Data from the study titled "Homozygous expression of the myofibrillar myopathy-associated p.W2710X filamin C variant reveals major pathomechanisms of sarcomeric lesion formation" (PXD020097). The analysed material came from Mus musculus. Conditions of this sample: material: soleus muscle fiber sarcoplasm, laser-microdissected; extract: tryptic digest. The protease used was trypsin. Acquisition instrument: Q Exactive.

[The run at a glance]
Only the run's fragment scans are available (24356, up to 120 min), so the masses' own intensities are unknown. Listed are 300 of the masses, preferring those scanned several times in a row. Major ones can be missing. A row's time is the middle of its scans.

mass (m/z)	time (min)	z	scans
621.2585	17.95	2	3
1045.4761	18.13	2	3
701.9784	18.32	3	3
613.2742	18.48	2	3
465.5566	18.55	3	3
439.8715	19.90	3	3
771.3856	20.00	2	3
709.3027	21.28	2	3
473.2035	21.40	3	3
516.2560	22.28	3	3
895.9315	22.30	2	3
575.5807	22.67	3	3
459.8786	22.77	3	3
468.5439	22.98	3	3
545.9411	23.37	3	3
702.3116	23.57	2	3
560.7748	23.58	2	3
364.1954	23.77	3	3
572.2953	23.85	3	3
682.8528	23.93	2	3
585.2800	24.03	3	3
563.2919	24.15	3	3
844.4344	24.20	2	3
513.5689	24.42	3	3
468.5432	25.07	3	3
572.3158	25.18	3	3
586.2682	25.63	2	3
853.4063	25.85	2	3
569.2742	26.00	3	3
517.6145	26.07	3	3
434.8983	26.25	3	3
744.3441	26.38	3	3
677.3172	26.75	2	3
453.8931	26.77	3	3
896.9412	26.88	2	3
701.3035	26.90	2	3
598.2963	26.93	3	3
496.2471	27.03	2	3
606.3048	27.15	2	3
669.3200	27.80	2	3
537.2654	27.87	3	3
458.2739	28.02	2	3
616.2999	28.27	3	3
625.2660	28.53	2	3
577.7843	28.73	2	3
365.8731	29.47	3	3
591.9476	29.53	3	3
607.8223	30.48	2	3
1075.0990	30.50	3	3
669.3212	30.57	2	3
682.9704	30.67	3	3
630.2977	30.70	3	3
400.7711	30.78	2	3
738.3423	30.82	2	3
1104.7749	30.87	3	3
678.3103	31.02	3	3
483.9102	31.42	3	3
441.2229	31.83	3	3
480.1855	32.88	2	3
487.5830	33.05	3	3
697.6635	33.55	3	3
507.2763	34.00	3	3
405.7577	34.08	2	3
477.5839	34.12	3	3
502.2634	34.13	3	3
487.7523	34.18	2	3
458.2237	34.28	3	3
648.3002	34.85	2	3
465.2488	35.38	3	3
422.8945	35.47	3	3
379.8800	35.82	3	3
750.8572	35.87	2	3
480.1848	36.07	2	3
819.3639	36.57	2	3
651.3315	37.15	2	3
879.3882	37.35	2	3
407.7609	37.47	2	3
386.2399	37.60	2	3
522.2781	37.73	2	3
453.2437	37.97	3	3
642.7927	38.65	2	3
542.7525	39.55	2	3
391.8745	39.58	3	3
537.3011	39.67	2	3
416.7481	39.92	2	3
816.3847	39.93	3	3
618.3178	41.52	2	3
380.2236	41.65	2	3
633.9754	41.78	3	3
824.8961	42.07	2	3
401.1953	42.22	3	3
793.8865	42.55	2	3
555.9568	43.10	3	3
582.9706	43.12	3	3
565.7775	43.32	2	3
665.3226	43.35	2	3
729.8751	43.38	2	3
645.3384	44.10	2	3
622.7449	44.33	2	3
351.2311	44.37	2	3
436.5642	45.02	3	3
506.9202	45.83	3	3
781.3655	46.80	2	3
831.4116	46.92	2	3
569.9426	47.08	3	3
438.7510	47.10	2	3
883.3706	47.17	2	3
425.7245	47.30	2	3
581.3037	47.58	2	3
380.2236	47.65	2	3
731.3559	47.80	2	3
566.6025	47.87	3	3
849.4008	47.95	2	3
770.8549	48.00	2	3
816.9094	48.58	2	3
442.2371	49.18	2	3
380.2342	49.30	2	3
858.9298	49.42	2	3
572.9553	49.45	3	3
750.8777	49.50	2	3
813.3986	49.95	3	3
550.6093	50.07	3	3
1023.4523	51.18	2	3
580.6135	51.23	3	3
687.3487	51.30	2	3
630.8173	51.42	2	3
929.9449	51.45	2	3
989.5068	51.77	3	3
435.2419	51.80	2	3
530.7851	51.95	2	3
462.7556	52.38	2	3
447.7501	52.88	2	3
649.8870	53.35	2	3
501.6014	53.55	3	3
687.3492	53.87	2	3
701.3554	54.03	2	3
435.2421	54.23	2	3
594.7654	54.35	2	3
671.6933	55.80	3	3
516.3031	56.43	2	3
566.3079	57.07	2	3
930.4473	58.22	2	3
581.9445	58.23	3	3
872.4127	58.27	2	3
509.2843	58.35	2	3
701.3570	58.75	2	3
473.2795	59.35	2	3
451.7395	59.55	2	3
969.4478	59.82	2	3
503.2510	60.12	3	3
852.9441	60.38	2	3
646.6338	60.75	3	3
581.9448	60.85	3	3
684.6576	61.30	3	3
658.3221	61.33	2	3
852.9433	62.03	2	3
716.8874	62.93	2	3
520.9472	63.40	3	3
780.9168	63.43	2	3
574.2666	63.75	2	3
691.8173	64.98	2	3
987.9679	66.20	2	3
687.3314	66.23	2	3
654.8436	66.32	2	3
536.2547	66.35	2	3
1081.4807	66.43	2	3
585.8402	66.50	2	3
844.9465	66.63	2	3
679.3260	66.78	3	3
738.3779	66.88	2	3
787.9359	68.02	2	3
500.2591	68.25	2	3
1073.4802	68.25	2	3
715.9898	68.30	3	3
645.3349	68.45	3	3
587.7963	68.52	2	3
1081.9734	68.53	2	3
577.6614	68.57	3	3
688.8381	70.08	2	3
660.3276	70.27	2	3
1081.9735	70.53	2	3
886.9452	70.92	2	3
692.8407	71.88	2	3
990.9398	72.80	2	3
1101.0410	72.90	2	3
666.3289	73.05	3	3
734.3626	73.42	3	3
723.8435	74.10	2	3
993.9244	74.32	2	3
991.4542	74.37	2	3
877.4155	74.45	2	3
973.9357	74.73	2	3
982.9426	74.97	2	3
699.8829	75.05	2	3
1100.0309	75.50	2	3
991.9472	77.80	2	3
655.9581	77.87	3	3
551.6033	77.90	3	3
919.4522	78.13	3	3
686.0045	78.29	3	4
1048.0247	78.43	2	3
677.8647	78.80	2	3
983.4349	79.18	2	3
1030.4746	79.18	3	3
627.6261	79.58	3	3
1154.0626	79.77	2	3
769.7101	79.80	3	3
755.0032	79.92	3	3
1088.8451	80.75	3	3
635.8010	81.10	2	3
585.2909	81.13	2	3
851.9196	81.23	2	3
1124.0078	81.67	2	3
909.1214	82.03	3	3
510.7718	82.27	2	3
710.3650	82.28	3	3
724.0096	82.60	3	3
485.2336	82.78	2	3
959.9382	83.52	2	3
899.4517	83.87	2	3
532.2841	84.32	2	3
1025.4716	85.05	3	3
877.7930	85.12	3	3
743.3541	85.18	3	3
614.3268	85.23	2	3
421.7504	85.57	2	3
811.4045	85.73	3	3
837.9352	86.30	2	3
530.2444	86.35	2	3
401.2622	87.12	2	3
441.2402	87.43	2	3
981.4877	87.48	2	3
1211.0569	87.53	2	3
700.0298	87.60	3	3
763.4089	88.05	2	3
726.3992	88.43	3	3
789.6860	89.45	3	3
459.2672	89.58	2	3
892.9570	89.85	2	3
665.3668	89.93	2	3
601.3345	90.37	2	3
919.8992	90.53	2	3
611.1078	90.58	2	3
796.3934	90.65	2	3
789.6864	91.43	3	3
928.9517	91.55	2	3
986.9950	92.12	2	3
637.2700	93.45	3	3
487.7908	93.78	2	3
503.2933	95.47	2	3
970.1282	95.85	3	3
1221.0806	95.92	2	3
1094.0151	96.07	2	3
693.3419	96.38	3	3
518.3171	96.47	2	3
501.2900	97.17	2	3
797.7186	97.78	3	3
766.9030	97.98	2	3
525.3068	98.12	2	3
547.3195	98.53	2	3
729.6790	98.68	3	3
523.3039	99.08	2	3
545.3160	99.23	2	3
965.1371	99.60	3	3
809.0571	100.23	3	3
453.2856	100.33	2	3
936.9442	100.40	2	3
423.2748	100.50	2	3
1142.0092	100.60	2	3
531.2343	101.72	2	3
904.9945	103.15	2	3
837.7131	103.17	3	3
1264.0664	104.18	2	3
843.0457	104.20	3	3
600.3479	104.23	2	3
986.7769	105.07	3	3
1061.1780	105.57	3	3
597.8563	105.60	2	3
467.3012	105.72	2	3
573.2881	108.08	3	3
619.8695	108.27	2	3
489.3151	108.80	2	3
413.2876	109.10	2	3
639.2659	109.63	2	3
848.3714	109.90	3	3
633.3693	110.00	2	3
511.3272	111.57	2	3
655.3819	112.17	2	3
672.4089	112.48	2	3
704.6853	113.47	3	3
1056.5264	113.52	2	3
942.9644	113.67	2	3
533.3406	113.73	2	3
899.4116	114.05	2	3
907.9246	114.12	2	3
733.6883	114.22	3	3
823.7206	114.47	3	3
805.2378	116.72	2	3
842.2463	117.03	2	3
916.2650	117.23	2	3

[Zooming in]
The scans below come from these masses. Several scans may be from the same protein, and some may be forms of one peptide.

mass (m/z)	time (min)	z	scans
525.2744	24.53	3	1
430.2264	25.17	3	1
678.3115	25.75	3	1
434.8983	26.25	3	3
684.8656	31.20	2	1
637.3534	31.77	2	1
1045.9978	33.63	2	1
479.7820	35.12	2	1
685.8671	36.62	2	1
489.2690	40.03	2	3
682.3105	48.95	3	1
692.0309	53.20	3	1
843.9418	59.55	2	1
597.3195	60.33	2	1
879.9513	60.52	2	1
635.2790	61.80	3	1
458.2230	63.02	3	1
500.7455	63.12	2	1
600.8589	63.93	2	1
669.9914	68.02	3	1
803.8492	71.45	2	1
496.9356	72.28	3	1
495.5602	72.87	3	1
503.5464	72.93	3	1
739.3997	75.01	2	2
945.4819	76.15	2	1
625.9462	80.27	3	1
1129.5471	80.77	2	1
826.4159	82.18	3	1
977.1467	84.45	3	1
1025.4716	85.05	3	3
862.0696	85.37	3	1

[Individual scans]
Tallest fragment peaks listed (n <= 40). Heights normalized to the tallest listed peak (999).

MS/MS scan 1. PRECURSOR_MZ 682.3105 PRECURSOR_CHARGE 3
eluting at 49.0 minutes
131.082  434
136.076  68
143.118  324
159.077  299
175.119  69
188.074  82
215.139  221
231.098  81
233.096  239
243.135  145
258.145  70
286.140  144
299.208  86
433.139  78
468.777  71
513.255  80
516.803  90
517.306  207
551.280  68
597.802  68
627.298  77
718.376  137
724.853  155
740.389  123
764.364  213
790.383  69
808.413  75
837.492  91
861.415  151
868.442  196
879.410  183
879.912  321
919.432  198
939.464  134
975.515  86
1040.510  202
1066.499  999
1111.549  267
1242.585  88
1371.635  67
Peaks accounted for: 551.28 (y(4)) | 808.41 (y(6)) | 939.46 (y(7)) | 1040.51 (y(8)) | 1111.55 (y(9)) | 1242.59 (y(10)) | 1371.64 (y(11)) | 764.36 (y(12)++) | 879.41 (y(14)++) | 159.08 (b(2)) | 258.15 (y(2)-NH3) | 131.08 (a(2)) | 879.91 (y(14)++ 13C)
Peptide matches:
- SAETEK(+27.99)EMATMKEEFQK	0.90
Protein: Myosin-2 (Myh2, G3UW82) (or a close relative)

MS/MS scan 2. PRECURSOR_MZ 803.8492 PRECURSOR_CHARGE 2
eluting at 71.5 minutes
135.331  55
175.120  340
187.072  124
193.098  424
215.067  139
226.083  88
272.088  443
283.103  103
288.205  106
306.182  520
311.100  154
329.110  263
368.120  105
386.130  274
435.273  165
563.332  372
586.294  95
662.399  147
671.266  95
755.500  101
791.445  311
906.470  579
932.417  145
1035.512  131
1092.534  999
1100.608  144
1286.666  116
Peaks accounted for: 175.12 (y(1)) | 288.21 (y(2)) | 435.27 (y(3)) | 563.33 (y(4)) | 662.40 (y(5)) | 791.45 (y(6)) | 906.47 (y(7)) | 1035.51 (y(8)) | 1092.53 (y(9)) | 215.07 (b(2)) | 272.09 (b(3)) | 329.11 (b(4)) | 386.13 (b(5)) | 311.10 (b(4)-H2O) | 368.12 (b(5)-H2O) | 187.07 (a(2))
Peptide matches:
- (+42.01)-GDGGGEGEDEVQFLR	0.99
Protein: Ryanodine receptor 1 (Ryr1, E9PZQ0)

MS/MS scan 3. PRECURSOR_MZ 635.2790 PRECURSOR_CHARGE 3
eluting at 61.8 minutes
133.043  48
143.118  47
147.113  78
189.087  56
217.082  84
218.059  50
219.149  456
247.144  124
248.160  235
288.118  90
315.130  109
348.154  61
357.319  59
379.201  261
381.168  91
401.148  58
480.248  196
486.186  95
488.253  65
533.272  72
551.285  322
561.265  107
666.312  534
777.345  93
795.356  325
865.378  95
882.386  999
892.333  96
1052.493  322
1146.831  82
Peaks accounted for: 147.11 (y(1)) | 248.16 (y(2)) | 379.20 (y(3)) | 480.25 (y(4)) | 551.29 (y(5)) | 666.31 (y(6)) | 795.36 (y(7)) | 882.39 (y(8)) | 1052.49 (y(10)) | 247.14 (b(2)) | 561.27 (b(5)) | 533.27 (y(5)-H2O) | 777.35 (y(7)-H2O) | 892.33 (b(8)-NH3) | 219.15 (a(2)) | 189.09 (internal-SE-CO) | 217.08 (internal-SE) | 218.06 (internal-C(+57.02)G) | 288.12 (internal-DAT) | 315.13 (internal-AEN) | 348.15 (internal-FAE) | 133.04 (immonium C(cam))
Peptide matches:
- VFAENMC(+57.02)GLSEDATMTK	0.99
Protein: Myosin-binding protein C, slow-type (Mybpc1, Q6P6L5)

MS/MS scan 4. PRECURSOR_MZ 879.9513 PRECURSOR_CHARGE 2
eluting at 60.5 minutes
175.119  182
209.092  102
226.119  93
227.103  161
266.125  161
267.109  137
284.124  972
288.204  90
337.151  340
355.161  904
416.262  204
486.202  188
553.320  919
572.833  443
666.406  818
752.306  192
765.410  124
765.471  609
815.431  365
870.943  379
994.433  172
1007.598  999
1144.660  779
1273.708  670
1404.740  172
Peaks accounted for: 175.12 (y(1)) | 288.20 (y(2)) | 416.26 (y(3)) | 553.32 (y(4)) | 666.41 (y(5)) | 765.47 (y(6)) | 1007.60 (y(8)) | 1144.66 (y(9)) | 572.83 (y(9)++) | 1273.71 (y(10)) | 1404.74 (y(11)) | 815.43 (y(14)++) | 227.10 (b(2)) | 284.12 (b(3)) | 355.16 (b(4)) | 486.20 (b(5)) | 752.31 (b(7)) | 994.43 (b(9)) | 209.09 (b(2)-H2O) | 337.15 (b(4)-H2O) | 870.94 (parent-H2O++) | 226.12 (internal-PGA) | 266.13 (internal-HQ) | 267.11 (internal-EH)
Peptide matches:
- (+27.99)-TPGAMEHELVLHQLR	0.85
- something unlisted	0.15
Protein: Myosin-2 (Myh2, G3UW82) (or a close relative)

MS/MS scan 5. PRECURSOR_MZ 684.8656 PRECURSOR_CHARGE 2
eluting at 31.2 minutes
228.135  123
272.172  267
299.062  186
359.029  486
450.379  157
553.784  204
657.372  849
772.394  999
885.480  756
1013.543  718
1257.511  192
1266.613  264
Peaks accounted for: 272.17 (y(2)) | 657.37 (y(5)) | 772.39 (y(6)) | 885.48 (y(7)) | 1013.54 (y(8)) | 228.14 (b(2))
Peptide matches:
- INQQLDTK(+27.99)QPR	0.85
- INQQLDT(+27.99)KQPR	0.05
The fragments leave the site open.
Protein: Myosin-2 (Myh2, G3UW82) (or a close relative)

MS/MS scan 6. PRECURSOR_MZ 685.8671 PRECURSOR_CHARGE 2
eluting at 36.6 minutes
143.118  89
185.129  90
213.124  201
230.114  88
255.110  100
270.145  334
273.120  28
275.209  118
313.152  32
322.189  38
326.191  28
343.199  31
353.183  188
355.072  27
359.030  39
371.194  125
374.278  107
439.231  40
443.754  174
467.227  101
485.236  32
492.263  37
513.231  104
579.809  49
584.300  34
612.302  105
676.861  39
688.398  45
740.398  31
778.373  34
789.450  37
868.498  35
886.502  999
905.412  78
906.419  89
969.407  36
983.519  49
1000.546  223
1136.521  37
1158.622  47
Peaks accounted for: 275.21 (y(2)) | 374.28 (y(3)) | 688.40 (y(6)) | 789.45 (y(7)) | 886.50 (y(8)) | 443.75 (y(8)++) | 1000.55 (y(9)) | 1158.62 (y(11)) | 579.81 (y(11)++) | 213.12 (b(2)) | 270.15 (b(3)) | 371.19 (b(4)) | 485.24 (b(5)) | 868.50 (y(8)-H2O) | 983.52 (y(9)-NH3) | 492.26 (y(9)-NH3++) | 353.18 (b(4)-H2O) | 467.23 (b(5)-H2O) | 185.13 (a(2)) | 343.20 (a(4)) | 676.86 (parent-H2O++) | 255.11 (internal-GTN-H2O) | 273.12 (internal-GTN) | 313.15 (internal-TNP) | 513.23 (internal-PTNAE) | 612.30 (internal-PTNAEV)
Peptide matches:
- (+27.99)-ALGTNPTNAEVKK	0.85
- something unlisted	0.15
Protein: Myosin light chain 1/3, skeletal muscle isoform (Myl1, P05977)

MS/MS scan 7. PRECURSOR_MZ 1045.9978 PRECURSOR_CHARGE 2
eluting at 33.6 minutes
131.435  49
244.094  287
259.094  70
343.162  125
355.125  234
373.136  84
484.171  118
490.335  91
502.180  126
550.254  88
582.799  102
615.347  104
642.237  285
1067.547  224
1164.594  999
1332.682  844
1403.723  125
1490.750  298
Peaks accounted for: 615.35 (y(5)) | 1067.55 (y(9)) | 1164.59 (y(10)) | 582.80 (y(10)++) | 1332.68 (y(12)) | 1403.72 (y(13)) | 1490.75 (y(14)) | 259.09 (b(2)) | 373.14 (b(3)) | 502.18 (b(4)) | 355.13 (b(3)-H2O) | 484.17 (b(4)-H2O) | 244.09 (internal-EN) | 343.16 (internal-NEV) | 550.25 (internal-PPPEE)
Peptide matches:
- EENEVSAPAPPPEEPNKEK	0.99
Protein: Myosin-binding protein C, slow-type (Mybpc1, Q6P6L5)

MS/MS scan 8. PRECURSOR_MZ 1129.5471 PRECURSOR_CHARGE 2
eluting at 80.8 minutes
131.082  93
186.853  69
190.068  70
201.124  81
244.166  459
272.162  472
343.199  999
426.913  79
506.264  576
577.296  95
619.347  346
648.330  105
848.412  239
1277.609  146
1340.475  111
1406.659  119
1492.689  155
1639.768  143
Peaks accounted for: 577.30 (y(7)) | 648.33 (y(8)) | 848.41 (y(10)) | 1277.61 (y(14)) | 1492.69 (y(17)) | 1639.77 (y(18)) | 272.16 (b(2)) | 343.20 (b(3)) | 506.26 (b(4)) | 619.35 (b(5)) | 201.12 (y(2)-NH3) | 131.08 (a(1)) | 244.17 (a(2))
Peptide matches:
- (+57.02)-TLAYLFSGAQTAEAEASSGGAAK	0.40
- something unlisted	0.60
Protein: Myosin-2 (Myh2, G3UW82), if the peptide is right

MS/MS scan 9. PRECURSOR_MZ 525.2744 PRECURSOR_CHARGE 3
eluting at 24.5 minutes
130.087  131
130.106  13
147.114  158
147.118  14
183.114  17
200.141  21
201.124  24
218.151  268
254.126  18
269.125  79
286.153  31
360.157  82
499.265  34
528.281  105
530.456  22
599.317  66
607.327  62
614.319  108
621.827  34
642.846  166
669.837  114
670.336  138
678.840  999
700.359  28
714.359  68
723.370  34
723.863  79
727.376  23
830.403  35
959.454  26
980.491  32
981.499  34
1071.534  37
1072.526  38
Peaks accounted for: 147.11 (y(1)) | 218.15 (y(2)) | 286.15 (b(2)) | 528.28 (b(4)) | 599.32 (b(5)) | 727.38 (b(6)) | 499.27 (b(8)++) | 678.84 (b(11)++) | 714.36 (b(12)++) | 130.09 (y(1)-NH3) | 200.14 (y(2)-H2O) | 201.12 (y(2)-NH3) | 269.13 (b(2)-NH3) | 980.49 (b(8)-NH3) | 669.84 (b(11)-H2O++) | 360.16 (internal-PFD) | 670.34 (b(11)-H2O++ 13C) | 981.50 (b(8)-NH3 13C)
Peptide matches:
- ERIEAQNRPFDAK	0.99
Protein: Myosin-2 (Myh2, G3UW82)

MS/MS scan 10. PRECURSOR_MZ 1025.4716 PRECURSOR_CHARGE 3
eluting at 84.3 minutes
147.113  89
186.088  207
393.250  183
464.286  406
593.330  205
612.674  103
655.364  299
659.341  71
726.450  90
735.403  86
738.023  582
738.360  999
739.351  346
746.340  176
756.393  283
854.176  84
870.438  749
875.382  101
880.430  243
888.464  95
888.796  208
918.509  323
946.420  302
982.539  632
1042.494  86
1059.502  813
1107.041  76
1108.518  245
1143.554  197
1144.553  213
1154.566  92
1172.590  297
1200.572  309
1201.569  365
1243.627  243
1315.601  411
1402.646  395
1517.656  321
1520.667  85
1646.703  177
Peaks accounted for: 147.11 (y(1)) | 393.25 (y(3)) | 464.29 (y(4)) | 593.33 (y(5)) | 756.39 (y(6)) | 870.44 (y(7)) | 1143.55 (y(9)) | 1200.57 (y(10)) | 1315.60 (y(11)) | 1517.66 (y(13)) | 1646.70 (y(14)) | 746.34 (b(6)) | 875.38 (b(7)) | 946.42 (b(8)) | 1059.50 (b(9)) | 1172.59 (b(10)) | 1243.63 (b(11)) | 186.09 (internal-GQ) | 1144.55 (y(9) 13C) | 1201.57 (y(10) 13C)
Peptide matches:
- MKEEEVEALLAGQEDSN(+0.98)GC(+57.02)INYEAFVK	0.98
Protein: Myosin light chain 1/3, skeletal muscle isoform (Myl1, P05977)

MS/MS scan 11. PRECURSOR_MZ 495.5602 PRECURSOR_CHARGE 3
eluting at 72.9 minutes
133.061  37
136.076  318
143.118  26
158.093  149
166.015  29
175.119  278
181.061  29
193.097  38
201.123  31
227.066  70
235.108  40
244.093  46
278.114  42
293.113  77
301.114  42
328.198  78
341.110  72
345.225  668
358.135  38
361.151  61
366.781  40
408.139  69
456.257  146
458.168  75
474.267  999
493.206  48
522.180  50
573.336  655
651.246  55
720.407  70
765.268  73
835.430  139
Peaks accounted for: 175.12 (y(1)) | 345.23 (y(3)) | 474.27 (y(4)) | 573.34 (y(5)) | 720.41 (y(6)) | 835.43 (y(7)) | 244.09 (b(2)) | 301.11 (b(3)) | 358.14 (b(4)) | 765.27 (b(7)) | 158.09 (y(1)-NH3) | 328.20 (y(3)-NH3) | 456.26 (y(4)-H2O) | 227.07 (b(2)-NH3) | 341.11 (b(4)-NH3) | 278.11 (internal-GGY) | 293.11 (internal-YE) | 408.14 (internal-YED) | 136.08 (immonium Y)
Peptide matches:
- DQGGYEDFVEGLR	0.99
Protein: Myosin light chain 1/3, skeletal muscle isoform (Myl1, P05977)

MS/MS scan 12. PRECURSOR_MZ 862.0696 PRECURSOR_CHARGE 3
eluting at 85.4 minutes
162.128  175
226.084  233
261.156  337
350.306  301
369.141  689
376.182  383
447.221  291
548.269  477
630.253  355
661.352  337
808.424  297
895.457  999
Peaks accounted for: 261.16 (y(2)) | 376.18 (y(3)) | 447.22 (y(4)) | 548.27 (y(5)) | 661.35 (y(6)) | 808.42 (y(7)) | 895.46 (y(8)) | 369.14 (b(3)-H2O) | 630.25 (b(5)-H2O)
Peptide matches:
- EEQNFVVQNEINNMSFLTADNK	0.90
Protein: Ryanodine receptor 1 (Ryr1, E9PZQ0)

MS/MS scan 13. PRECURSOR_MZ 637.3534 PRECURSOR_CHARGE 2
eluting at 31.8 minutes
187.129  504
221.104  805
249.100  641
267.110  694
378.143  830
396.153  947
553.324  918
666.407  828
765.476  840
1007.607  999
Compared with scan 4, this peptide measures about 485.20 Da lighter. The peaks in common include that scan's y(4), y(5), y(6) and y(8). Moved by the same mass: that scan's b(7) to 267.11 (b(2) here).
Peaks accounted for: 553.32 (y(4)) | 666.41 (y(5)) | 765.48 (y(6)) | 1007.61 (y(8)) | 267.11 (b(2)) | 396.15 (b(3)) | 249.10 (b(2)-H2O) | 378.14 (b(3)-H2O)
Peptide matches:
- EHELVLHQLR	0.99
Protein: Myosin-2 (Myh2, G3UW82) (or a close relative)

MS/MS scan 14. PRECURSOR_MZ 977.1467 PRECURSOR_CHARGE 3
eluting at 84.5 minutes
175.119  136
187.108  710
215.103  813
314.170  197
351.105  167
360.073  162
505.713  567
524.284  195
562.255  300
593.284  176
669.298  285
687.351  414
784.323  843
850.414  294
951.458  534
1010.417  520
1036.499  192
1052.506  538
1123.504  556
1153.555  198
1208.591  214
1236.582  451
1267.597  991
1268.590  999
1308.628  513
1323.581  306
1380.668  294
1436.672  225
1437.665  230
Peaks accounted for: 175.12 (y(1)) | 524.28 (y(4)) | 687.35 (y(5)) | 850.41 (y(6)) | 951.46 (y(7)) | 1052.51 (y(8)) | 1153.56 (y(9)) | 1267.60 (y(10)) | 1380.67 (y(11)) | 1308.63 (y(22)++) | 215.10 (b(2)) | 314.17 (b(3)) | 1323.58 (b(12)) | 1436.67 (b(13)) | 187.11 (a(2)) | 669.30 (internal-PADNRD) | 1268.59 (y(10) 13C) | 1437.67 (b(13) 13C)
Peptide matches:
- DVVPADNRDDPEIILNTTTYYYSVR	0.99
Protein: Ryanodine receptor 1 (Ryr1, E9PZQ0)

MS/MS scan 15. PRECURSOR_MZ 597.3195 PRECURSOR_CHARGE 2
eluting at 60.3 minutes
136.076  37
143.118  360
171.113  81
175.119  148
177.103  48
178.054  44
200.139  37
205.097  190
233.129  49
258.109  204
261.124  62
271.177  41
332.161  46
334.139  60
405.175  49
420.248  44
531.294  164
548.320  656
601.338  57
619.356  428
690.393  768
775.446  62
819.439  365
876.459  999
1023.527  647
Peaks accounted for: 175.12 (y(1)) | 548.32 (y(4)) | 619.36 (y(5)) | 690.39 (y(6)) | 819.44 (y(7)) | 876.46 (y(8)) | 1023.53 (y(9)) | 171.11 (b(2)) | 271.18 (y(2)-NH3) | 531.29 (y(4)-NH3) | 143.12 (a(2)) | 177.10 (internal-FG-CO) | 205.10 (internal-FG) | 233.13 (internal-PY-CO) | 258.11 (internal-GEA) | 261.12 (internal-PY) | 332.16 (internal-APY) | 334.14 (internal-FGE) | 405.18 (internal-FGEA) | 136.08 (immonium Y)
Peptide matches:
- AVFGEAAPYLR	0.99
Protein: Myosin-2 (Myh2, G3UW82) (or a close relative)

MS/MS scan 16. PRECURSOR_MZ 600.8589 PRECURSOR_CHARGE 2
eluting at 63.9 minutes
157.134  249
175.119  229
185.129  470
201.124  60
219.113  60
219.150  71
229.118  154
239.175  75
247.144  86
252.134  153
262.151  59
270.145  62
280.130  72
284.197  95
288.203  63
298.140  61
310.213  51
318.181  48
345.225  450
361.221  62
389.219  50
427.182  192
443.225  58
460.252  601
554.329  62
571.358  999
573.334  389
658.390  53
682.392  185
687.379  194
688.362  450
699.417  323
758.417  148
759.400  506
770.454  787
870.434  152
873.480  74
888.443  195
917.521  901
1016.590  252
Peaks accounted for: 175.12 (y(1)) | 262.15 (y(2)) | 361.22 (y(3)) | 571.36 (y(5)) | 699.42 (y(6)) | 770.45 (y(7)) | 917.52 (y(8)) | 1016.59 (y(9)) | 185.13 (b(2)) | 284.20 (b(3)) | 554.33 (y(5)-NH3) | 682.39 (y(6)-NH3) | 157.13 (a(2)) | 219.11 (internal-FA) | 219.15 (internal-VF-CO) | 247.14 (internal-VF) | 310.21 (internal-PIV) | 318.18 (internal-AVF) | 389.22 (internal-AVFA)
Peptide matches:
- LAVFAQPIVSR	0.99
Protein: Ryanodine receptor 1 (Ryr1, E9PZQ0)

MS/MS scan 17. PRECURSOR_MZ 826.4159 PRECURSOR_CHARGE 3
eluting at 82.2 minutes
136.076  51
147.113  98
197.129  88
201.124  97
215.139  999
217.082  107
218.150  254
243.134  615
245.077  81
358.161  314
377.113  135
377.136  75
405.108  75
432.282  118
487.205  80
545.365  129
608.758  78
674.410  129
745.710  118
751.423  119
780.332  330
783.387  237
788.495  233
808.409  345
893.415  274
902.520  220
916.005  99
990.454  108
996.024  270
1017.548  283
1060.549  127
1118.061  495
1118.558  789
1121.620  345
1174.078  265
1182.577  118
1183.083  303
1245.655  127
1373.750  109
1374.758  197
Peaks accounted for: 147.11 (y(1)) | 218.15 (y(2)) | 432.28 (y(4)) | 545.37 (y(5)) | 674.41 (y(6)) | 902.52 (y(8)) | 1017.55 (y(9)) | 1245.66 (y(11)) | 1373.75 (y(12)) | 751.42 (y(13)++) | 916.01 (y(16)++) | 996.02 (y(17)++) | 1060.55 (y(18)++) | 1118.06 (y(19)++) | 745.71 (y(19)+++) | 1182.58 (y(20)++) | 243.13 (b(2)) | 358.16 (b(3)) | 487.21 (b(4)) | 201.12 (y(2)-NH3) | 1174.08 (y(20)-NH3++) | 893.42 (b(15)-H2O++) | 215.14 (a(2)) | 217.08 (internal-SE) | 245.08 (internal-ED) | 377.11 (internal-EC(+57.02)S) | 405.11 (internal-DEC(+57.02)) | 1118.56 (y(19)++ 13C) | 1183.08 (y(20)++ 13C)
Peptide matches:
- LEDEC(+57.02)SELKKDIDDLELTLAK	0.99
Protein: Myosin-2 (Myh2, G3UW82) (or a close relative)

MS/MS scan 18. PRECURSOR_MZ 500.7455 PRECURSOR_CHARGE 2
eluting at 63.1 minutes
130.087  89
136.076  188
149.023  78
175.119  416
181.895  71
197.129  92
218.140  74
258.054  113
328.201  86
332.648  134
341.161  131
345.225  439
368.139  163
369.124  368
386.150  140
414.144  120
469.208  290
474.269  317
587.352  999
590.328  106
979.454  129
Peaks accounted for: none
Peptide matches: not identified

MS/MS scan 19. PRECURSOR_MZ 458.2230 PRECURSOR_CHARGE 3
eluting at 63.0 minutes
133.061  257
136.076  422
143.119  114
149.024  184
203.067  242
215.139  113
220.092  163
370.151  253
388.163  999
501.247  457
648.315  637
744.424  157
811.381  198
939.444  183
Peaks accounted for: 133.06 (y(1)) | 220.09 (y(2)) | 388.16 (b(3)) | 501.25 (b(4)) | 648.32 (b(5)) | 811.38 (b(6)) | 939.44 (b(7)) | 203.07 (y(2)-NH3) | 370.15 (b(3)-H2O) | 215.14 (internal-IT) | 136.08 (immonium Y)
Peptide matches:
- SYHIFYQITSN	0.99
Protein: Myosin-2 (Myh2, G3UW82) (or a close relative)

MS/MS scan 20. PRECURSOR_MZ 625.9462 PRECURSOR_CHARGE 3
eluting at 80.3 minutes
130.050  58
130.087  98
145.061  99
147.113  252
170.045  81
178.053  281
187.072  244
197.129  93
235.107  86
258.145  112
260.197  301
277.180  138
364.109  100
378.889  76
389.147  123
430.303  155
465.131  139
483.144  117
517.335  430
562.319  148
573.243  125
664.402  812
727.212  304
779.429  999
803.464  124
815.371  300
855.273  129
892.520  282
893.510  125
Peaks accounted for: 147.11 (y(1)) | 260.20 (y(2)) | 430.30 (y(4)) | 517.34 (y(5)) | 664.40 (y(6)) | 779.43 (y(7)) | 892.52 (y(8)) | 145.06 (b(2)) | 483.14 (b(5)) | 727.21 (b(7)) | 855.27 (b(9)) | 130.09 (y(1)-NH3) | 465.13 (b(5)-H2O) | 187.07 (internal-DA) | 235.11 (internal-FS) | 258.15 (internal-SGL)
Peptide matches:
- SGEGQEDAGELDFSGLLK with an aluminium ion in place of three protons (+23.958 Da); the site is not settled	0.90
Protein: Myosin-binding protein C, slow-type (Mybpc1, Q6P6L5)

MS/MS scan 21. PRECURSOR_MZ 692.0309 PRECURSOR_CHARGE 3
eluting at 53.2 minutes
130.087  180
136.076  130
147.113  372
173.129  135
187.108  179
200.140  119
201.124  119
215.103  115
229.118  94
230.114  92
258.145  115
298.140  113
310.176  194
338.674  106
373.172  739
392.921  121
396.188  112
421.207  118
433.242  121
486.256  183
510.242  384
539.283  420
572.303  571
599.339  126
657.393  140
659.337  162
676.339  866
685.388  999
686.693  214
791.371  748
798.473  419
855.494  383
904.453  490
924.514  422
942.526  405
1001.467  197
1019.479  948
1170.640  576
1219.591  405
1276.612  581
Peaks accounted for: 147.11 (y(1)) | 310.18 (y(2)) | 539.28 (y(4)) | 676.34 (y(5)) | 338.67 (y(5)++) | 791.37 (y(6)) | 396.19 (y(6)++) | 904.45 (y(7)) | 1019.48 (y(8)) | 510.24 (y(8)++) | 1219.59 (y(10)) | 1276.61 (y(11)) | 200.14 (b(2)) | 572.30 (b(5)) | 685.39 (b(6)) | 798.47 (b(7)) | 855.49 (b(8)) | 942.53 (b(9)) | 1170.64 (b(11)) | 130.09 (y(1)-NH3) | 421.21 (y(3)-NH3) | 1001.47 (y(8)-H2O) | 924.51 (b(9)-H2O) | 657.39 (a(6)) | 173.13 (internal-SI-CO) | 201.12 (internal-SI) | 229.12 (internal-ID) | 230.11 (internal-TQ) | 258.15 (internal-LGS) | 373.17 (internal-SEK(+27.99)) | 486.26 (internal-SEK(+27.99)L) | 136.08 (immonium Y)
Peptide matches:
- KASEK(+27.99)LLGSIDIDHTQYK	0.75
- (+27.99)-KASEKLLGSIDIDHTQYK	0.10
The fragments leave the site open.
Protein: Myosin-2 (Myh2, G3UW82) (or a close relative)

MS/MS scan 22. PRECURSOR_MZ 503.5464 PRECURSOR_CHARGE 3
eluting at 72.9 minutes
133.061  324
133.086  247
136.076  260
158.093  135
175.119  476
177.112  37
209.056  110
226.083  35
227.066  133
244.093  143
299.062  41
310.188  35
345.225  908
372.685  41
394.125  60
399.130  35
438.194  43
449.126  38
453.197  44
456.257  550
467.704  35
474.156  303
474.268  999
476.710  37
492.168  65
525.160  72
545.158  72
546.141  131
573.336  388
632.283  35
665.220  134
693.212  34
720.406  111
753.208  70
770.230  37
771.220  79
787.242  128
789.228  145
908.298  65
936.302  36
Against scan 11, the neutral mass is about 23.96 Da heavier. Shared peaks include scan 11's b(2), y(1), y(3), y(4), y(5) and y(6). Shifted by that mass: that scan's b(7) to 789.23.
Peaks accounted for: 175.12 (y(1)) | 345.23 (y(3)) | 474.27 (y(4)) | 573.34 (y(5)) | 720.41 (y(6)) | 244.09 (b(2)) | 789.23 (b(7)) | 936.30 (b(8)) | 158.09 (y(1)-NH3) | 456.26 (y(4)-H2O) | 226.08 (b(2)-H2O) | 227.07 (b(2)-NH3) | 771.22 (b(7)-H2O) | 908.30 (a(8)) | 136.08 (immonium Y)
Peptide matches:
- DQGGYEDFVEGLR with an aluminium ion in place of three protons (+23.958 Da) (unlocalised)	0.90
Protein: Myosin light chain 1/3, skeletal muscle isoform (Myl1, P05977)

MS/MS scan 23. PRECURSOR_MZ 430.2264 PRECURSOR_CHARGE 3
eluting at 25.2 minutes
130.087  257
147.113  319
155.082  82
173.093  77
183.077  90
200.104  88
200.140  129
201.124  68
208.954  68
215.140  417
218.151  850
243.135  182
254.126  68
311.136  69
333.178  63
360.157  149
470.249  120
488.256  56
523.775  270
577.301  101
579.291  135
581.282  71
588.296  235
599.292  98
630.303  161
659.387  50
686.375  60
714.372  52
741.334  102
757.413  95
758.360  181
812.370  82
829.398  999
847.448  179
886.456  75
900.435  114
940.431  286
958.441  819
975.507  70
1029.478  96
Against scan 9, the neutral mass is about 285.14 Da lighter. Recurring here: scan 9's y(1) and y(2). Moved by the same mass: scan 9's b(4) to 243.14 (b(2) here).
Peaks accounted for: 147.11 (y(1)) | 218.15 (y(2)) | 333.18 (y(3)) | 577.30 (y(5)) | 847.45 (y(7)) | 975.51 (y(8)) | 488.26 (y(8)++) | 523.78 (y(9)++) | 588.30 (y(10)++) | 243.14 (b(2)) | 130.09 (y(1)-NH3) | 200.14 (y(2)-H2O) | 201.12 (y(2)-NH3) | 579.29 (y(10)-H2O++) | 215.14 (a(2)) | 200.10 (internal-AQ) | 360.16 (internal-PFD) | 470.25 (internal-AQNR)
Peptide matches:
- IEAQNRPFDAK	0.99
Protein: Myosin-2 (Myh2, G3UW82)

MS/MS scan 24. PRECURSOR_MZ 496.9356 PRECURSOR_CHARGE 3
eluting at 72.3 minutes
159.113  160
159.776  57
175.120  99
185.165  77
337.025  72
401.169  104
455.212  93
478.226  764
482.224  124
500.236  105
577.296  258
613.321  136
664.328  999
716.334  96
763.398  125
Peaks accounted for: 175.12 (y(1)) | 478.23 (y(4)) | 577.30 (y(5)) | 664.33 (y(6)) | 763.40 (y(7)) | 500.24 (b(5)) | 613.32 (b(6)) | 482.22 (b(5)-H2O) | 401.17 (internal-GDDL)
Peptide matches:
- VGDDLILVSVSSER	0.99
Protein: Ryanodine receptor 1 (Ryr1, E9PZQ0) (or a close relative)

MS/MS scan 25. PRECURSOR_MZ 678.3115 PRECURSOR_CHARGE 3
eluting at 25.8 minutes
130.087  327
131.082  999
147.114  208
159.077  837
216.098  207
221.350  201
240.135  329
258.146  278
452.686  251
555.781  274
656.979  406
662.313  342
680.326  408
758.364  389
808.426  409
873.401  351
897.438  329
Relative to scan 1, the neutral mass is about 12.00 Da lighter. Recurring here: that scan's b(2) and y(6). Moved by the same mass, divided by the ion's charge: that scan's y(12)++ to 758.36, y(14)++ to 873.40.
Peaks accounted for: 147.11 (y(1)) | 680.33 (y(5)) | 808.43 (y(6)) | 758.36 (y(12)++) | 873.40 (y(14)++) | 159.08 (b(2)) | 130.09 (y(1)-NH3) | 258.15 (y(2)-NH3) | 662.31 (y(5)-H2O) | 452.69 (b(8)-H2O++) | 131.08 (a(2)) | 656.98 (parent-CH4SO+++)
Peptide matches:
- SAETEKEM(+15.99)ATMKEEFQK	0.80
- SAETEKEMATM(+15.99)KEEFQK	0.10
The fragments leave the site open.
Protein: Myosin-2 (Myh2, G3UW82) (or a close relative)

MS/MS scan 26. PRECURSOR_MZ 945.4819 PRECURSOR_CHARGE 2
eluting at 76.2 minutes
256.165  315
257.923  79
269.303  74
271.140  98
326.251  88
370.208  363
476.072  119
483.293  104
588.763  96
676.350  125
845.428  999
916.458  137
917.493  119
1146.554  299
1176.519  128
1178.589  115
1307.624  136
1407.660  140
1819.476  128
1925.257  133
Peaks accounted for: 676.35 (y(6)) | 917.49 (y(9)) | 1407.66 (y(13)) | 256.17 (b(2)) | 370.21 (b(3)) | 483.29 (b(4))
Peptide matches:
- VK(+27.99)NLTEEMAGLDETIAK	0.20
- (+27.99)-VKNLTEEMAGLDETIAK	0.20
- something unlisted	0.60
The fragments leave the site open.
Protein: Myosin-2 (Myh2, G3UW82) (or a close relative), if the peptide is right

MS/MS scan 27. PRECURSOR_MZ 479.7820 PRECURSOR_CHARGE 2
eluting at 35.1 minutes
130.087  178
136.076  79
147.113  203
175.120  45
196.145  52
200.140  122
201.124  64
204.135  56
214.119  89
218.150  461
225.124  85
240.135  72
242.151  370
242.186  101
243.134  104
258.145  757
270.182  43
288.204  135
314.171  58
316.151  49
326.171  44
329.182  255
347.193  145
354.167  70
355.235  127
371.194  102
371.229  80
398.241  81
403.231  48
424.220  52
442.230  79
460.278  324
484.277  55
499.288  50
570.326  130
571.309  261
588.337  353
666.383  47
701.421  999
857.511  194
Peaks accounted for: 147.11 (y(1)) | 218.15 (y(2)) | 347.19 (y(3)) | 460.28 (y(4)) | 588.34 (y(5)) | 701.42 (y(6)) | 857.51 (y(7)) | 258.15 (b(2)) | 371.23 (b(3)) | 499.29 (b(4)) | 130.09 (y(1)-NH3) | 200.14 (y(2)-H2O) | 201.12 (y(2)-NH3) | 329.18 (y(3)-H2O) | 570.33 (y(5)-H2O) | 571.31 (y(5)-NH3) | 240.14 (b(2)-H2O) | 225.12 (internal-LE-H2O) | 242.15 (internal-IQ) | 242.19 (internal-K(+27.99)I-CO) | 243.13 (internal-LE) | 270.18 (internal-K(+27.99)I) | 314.17 (internal-LEA) | 355.24 (internal-IQL) | 371.19 (internal-QLE) | 398.24 (internal-K(+27.99)IQ) | 442.23 (internal-QLEA) | 484.28 (internal-IQLE)
Peptide matches:
- TK(+27.99)IQLEAK	0.85
- something unlisted	0.15
Protein: Myosin-2 (Myh2, G3UW82) (or a close relative)

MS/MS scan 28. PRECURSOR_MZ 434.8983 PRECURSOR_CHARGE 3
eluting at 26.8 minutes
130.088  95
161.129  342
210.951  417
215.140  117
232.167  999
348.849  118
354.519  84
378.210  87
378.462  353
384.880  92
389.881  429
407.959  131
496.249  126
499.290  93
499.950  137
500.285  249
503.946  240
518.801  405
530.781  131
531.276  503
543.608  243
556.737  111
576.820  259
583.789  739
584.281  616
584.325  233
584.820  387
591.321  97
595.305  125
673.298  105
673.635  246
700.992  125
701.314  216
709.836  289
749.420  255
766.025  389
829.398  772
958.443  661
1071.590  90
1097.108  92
Peaks accounted for: none
Peptide matches: unidentified

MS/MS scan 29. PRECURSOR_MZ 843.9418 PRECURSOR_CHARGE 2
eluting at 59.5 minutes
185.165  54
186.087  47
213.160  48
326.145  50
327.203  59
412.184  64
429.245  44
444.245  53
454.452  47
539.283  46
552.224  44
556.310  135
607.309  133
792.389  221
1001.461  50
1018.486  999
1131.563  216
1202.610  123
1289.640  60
Peaks accounted for: 444.25 (y(4)) | 607.31 (y(5)) | 792.39 (y(7)) | 1018.49 (y(9)) | 1131.56 (y(10)) | 1202.61 (y(11)) | 1289.64 (y(12)) | 213.16 (b(2)) | 327.20 (b(3)) | 556.31 (b(6)) | 1001.46 (y(9)-NH3) | 539.28 (b(6)-NH3) | 185.17 (a(2)) | 186.09 (internal-NA) | 412.18 (internal-PEGQ)
Peptide matches:
- VLNASAIPEGQYID(-18.01)SK	0.65
- VLNASAIPEGQYIDS(-18.01)K	0.20
The fragments leave the site open.
Protein: Myosin-2 (Myh2, G3UW82)

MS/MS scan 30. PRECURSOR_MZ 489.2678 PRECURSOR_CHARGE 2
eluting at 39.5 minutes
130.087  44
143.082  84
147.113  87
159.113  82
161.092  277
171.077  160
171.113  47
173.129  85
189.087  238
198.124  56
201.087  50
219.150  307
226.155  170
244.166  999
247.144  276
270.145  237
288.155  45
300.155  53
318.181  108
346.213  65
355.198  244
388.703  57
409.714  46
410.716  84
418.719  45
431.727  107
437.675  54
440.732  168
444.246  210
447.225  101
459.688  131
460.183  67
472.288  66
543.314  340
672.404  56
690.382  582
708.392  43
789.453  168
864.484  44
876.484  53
Peaks accounted for: 147.11 (y(1)) | 244.17 (y(2)) | 444.25 (y(4)) | 543.31 (y(5)) | 690.38 (y(6)) | 789.45 (y(7)) | 876.48 (y(8)) | 189.09 (b(2)) | 288.16 (b(3)) | 130.09 (y(1)-NH3) | 226.16 (y(2)-H2O) | 355.20 (y(3)-H2O) | 171.08 (b(2)-H2O) | 270.15 (b(3)-H2O) | 161.09 (a(2)) | 171.11 (internal-VA) | 201.09 (internal-AE) | 219.15 (internal-VF-CO) | 247.14 (internal-VF) | 300.16 (internal-VAE) | 318.18 (internal-FVA) | 346.21 (internal-VFV) | 447.23 (internal-FVAE)
Peptide matches:
- TSVFVAEPK	0.99
Protein: Myosin-2 (Myh2, G3UW82) (or a close relative)

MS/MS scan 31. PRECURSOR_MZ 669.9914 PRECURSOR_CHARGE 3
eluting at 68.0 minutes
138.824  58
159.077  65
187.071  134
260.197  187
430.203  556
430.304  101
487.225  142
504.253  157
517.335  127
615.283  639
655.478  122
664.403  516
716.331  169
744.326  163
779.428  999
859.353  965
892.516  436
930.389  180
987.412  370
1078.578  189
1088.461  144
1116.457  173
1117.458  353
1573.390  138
Against scan 20, this peptide measures about 132.14 Da heavier. Shared peaks include scan 20's y(2), y(4), y(5), y(6), y(7) and y(8). Shifted by that mass: that scan's b(5) to 615.28 (b(6) here), b(7) to 859.35 (b(8) here), b(9) to 987.41 (b(10) here).
Peaks accounted for: 260.20 (y(2)) | 430.30 (y(4)) | 517.34 (y(5)) | 664.40 (y(6)) | 779.43 (y(7)) | 892.52 (y(8)) | 1078.58 (y(10)) | 430.20 (b(4)) | 487.23 (b(5)) | 615.28 (b(6)) | 744.33 (b(7)) | 859.35 (b(8)) | 930.39 (b(9)) | 987.41 (b(10)) | 1116.46 (b(11)) | 716.33 (a(7)) | 1088.46 (a(11)) | 159.08 (internal-GE-CO) | 187.07 (internal-GE)
Peptide matches:
- RSGEGQEDAGELDFSGLLK	0.99
Protein: Myosin-binding protein C, slow-type (Mybpc1, Q6P6L5)

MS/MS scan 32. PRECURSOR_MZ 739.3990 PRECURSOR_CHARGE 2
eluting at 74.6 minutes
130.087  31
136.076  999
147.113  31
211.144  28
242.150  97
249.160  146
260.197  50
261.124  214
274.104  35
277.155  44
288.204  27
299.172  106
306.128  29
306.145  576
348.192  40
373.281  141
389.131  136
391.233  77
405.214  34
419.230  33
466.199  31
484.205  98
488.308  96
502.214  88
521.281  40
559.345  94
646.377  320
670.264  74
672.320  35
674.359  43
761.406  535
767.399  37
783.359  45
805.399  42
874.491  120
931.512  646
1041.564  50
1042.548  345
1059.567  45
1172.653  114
Peaks accounted for: 147.11 (y(1)) | 260.20 (y(2)) | 373.28 (y(3)) | 488.31 (y(4)) | 559.35 (y(5)) | 646.38 (y(6)) | 761.41 (y(7)) | 874.49 (y(8)) | 931.51 (y(9)) | 1059.57 (y(10)) | 1172.65 (y(11)) | 306.15 (b(3)) | 419.23 (b(4)) | 130.09 (y(1)-NH3) | 1041.56 (y(10)-H2O) | 1042.55 (y(10)-NH3) | 521.28 (y(10)-H2O++) | 391.23 (a(4)) | 242.15 (internal-LQ) | 249.16 (internal-YL-CO) | 274.10 (internal-N(+0.98)SA) | 277.16 (internal-YL) | 299.17 (internal-LQG) | 348.19 (internal-AYL) | 389.13 (internal-N(+0.98)SAD) | 405.21 (internal-YLQ) | 136.08 (immonium Y)
Peptide matches:
- AAYLQGLN(+0.98)SADLLK	0.99
Protein: Myosin-2 (Myh2, G3UW82)

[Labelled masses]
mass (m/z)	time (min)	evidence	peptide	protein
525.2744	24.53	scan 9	ERIEAQNRPFDAK	Myh2
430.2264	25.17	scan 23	IEAQNRPFDAK	Myh2
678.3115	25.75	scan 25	SAETEKEM(+15.99)ATMKEEFQK (site uncertain)	Myh2 (or a close relative)
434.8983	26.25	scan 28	unassigned	-
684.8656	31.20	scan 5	INQQLDTK(+27.99)QPR (site uncertain)	Myh2 (or a close relative)
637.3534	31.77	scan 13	EHELVLHQLR	Myh2 (or a close relative)
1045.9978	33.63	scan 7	EENEVSAPAPPPEEPNKEK	Mybpc1
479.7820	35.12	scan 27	TK(+27.99)IQLEAK	Myh2 (or a close relative)
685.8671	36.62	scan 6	(+27.99)-ALGTNPTNAEVKK	Myl1
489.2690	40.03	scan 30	TSVFVAEPK	Myh2 (or a close relative)
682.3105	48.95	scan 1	SAETEK(+27.99)EMATMKEEFQK	Myh2 (or a close relative)
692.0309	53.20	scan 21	KASEK(+27.99)LLGSIDIDHTQYK (site uncertain)	Myh2 (or a close relative)
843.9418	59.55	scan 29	VLNASAIPEGQYID(-18.01)SK (site uncertain)	Myh2
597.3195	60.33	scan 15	AVFGEAAPYLR	Myh2 (or a close relative)
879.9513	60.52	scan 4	(+27.99)-TPGAMEHELVLHQLR	Myh2 (or a close relative)
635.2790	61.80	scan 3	VFAENMC(+57.02)GLSEDATMTK	Mybpc1
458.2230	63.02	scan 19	SYHIFYQITSN	Myh2 (or a close relative)
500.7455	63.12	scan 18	unassigned	-
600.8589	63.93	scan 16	LAVFAQPIVSR	Ryr1
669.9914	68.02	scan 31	RSGEGQEDAGELDFSGLLK	Mybpc1
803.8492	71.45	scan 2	(+42.01)-GDGGGEGEDEVQFLR	Ryr1
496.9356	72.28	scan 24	VGDDLILVSVSSER	Ryr1 (or a close relative)
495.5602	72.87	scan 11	DQGGYEDFVEGLR	Myl1
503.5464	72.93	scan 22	DQGGYEDFVEGLR with an aluminium ion in place of three protons (+23.958 Da) (unlocalised)	Myl1
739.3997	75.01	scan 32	AAYLQGLN(+0.98)SADLLK	Myh2
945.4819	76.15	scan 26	VK(+27.99)NLTEEMAGLDETIAK (only a guess)	Myh2 (or a close relative), if the peptide is right
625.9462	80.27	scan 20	SGEGQEDAGELDFSGLLK with an aluminium ion in place of three protons (+23.958 Da) (unlocalised)	Mybpc1
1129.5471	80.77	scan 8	(+57.02)-TLAYLFSGAQTAEAEASSGGAAK (only a guess)	Myh2, if the peptide is right
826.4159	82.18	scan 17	LEDEC(+57.02)SELKKDIDDLELTLAK	Myh2 (or a close relative)
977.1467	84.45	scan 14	DVVPADNRDDPEIILNTTTYYYSVR	Ryr1
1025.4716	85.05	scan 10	MKEEEVEALLAGQEDSN(+0.98)GC(+57.02)INYEAFVK	Myl1
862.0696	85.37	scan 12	EEQNFVVQNEINNMSFLTADNK	Ryr1

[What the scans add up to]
- Scans 1, 4, 5, 9, 13, 15, 17, 19, 21, 23, 25, 27, 29, 30 and 32: 14 peptides of Myosin-2 (Myh2, G3UW82). These scans cover residues 8-18, 23-44, 285-295, 387-400, 446-456, 687-701, 731-764, 849-865, 918-925 and 950-970 of its 1942 residues. 10 of the peptides could also come from a close relative. Scans 8 and 26 may belong here too.
- Scans 2, 12, 14, 16 and 24: 5 peptides of Ryanodine receptor 1 (Ryr1, E9PZQ0). These scans cover residues 2-16, 166-179, 1415-1439, 3339-3349 and 3455-3476 of its 5035 residues. 1 of the peptides could also come from a close relative.
- Scans 3, 7, 20 and 31: 4 peptides of Myosin-binding protein C, slow-type (Mybpc1, Q6P6L5). These scans cover residues 8-26, 178-196 and 988-1004 of its 1124 residues.
- Scans 6, 10, 11 and 22: 3 peptides of Myosin light chain 1/3, skeletal muscle isoform (Myl1, P05977). These scans cover residues 75-87, 119-131 and 157-183 of its 188 residues.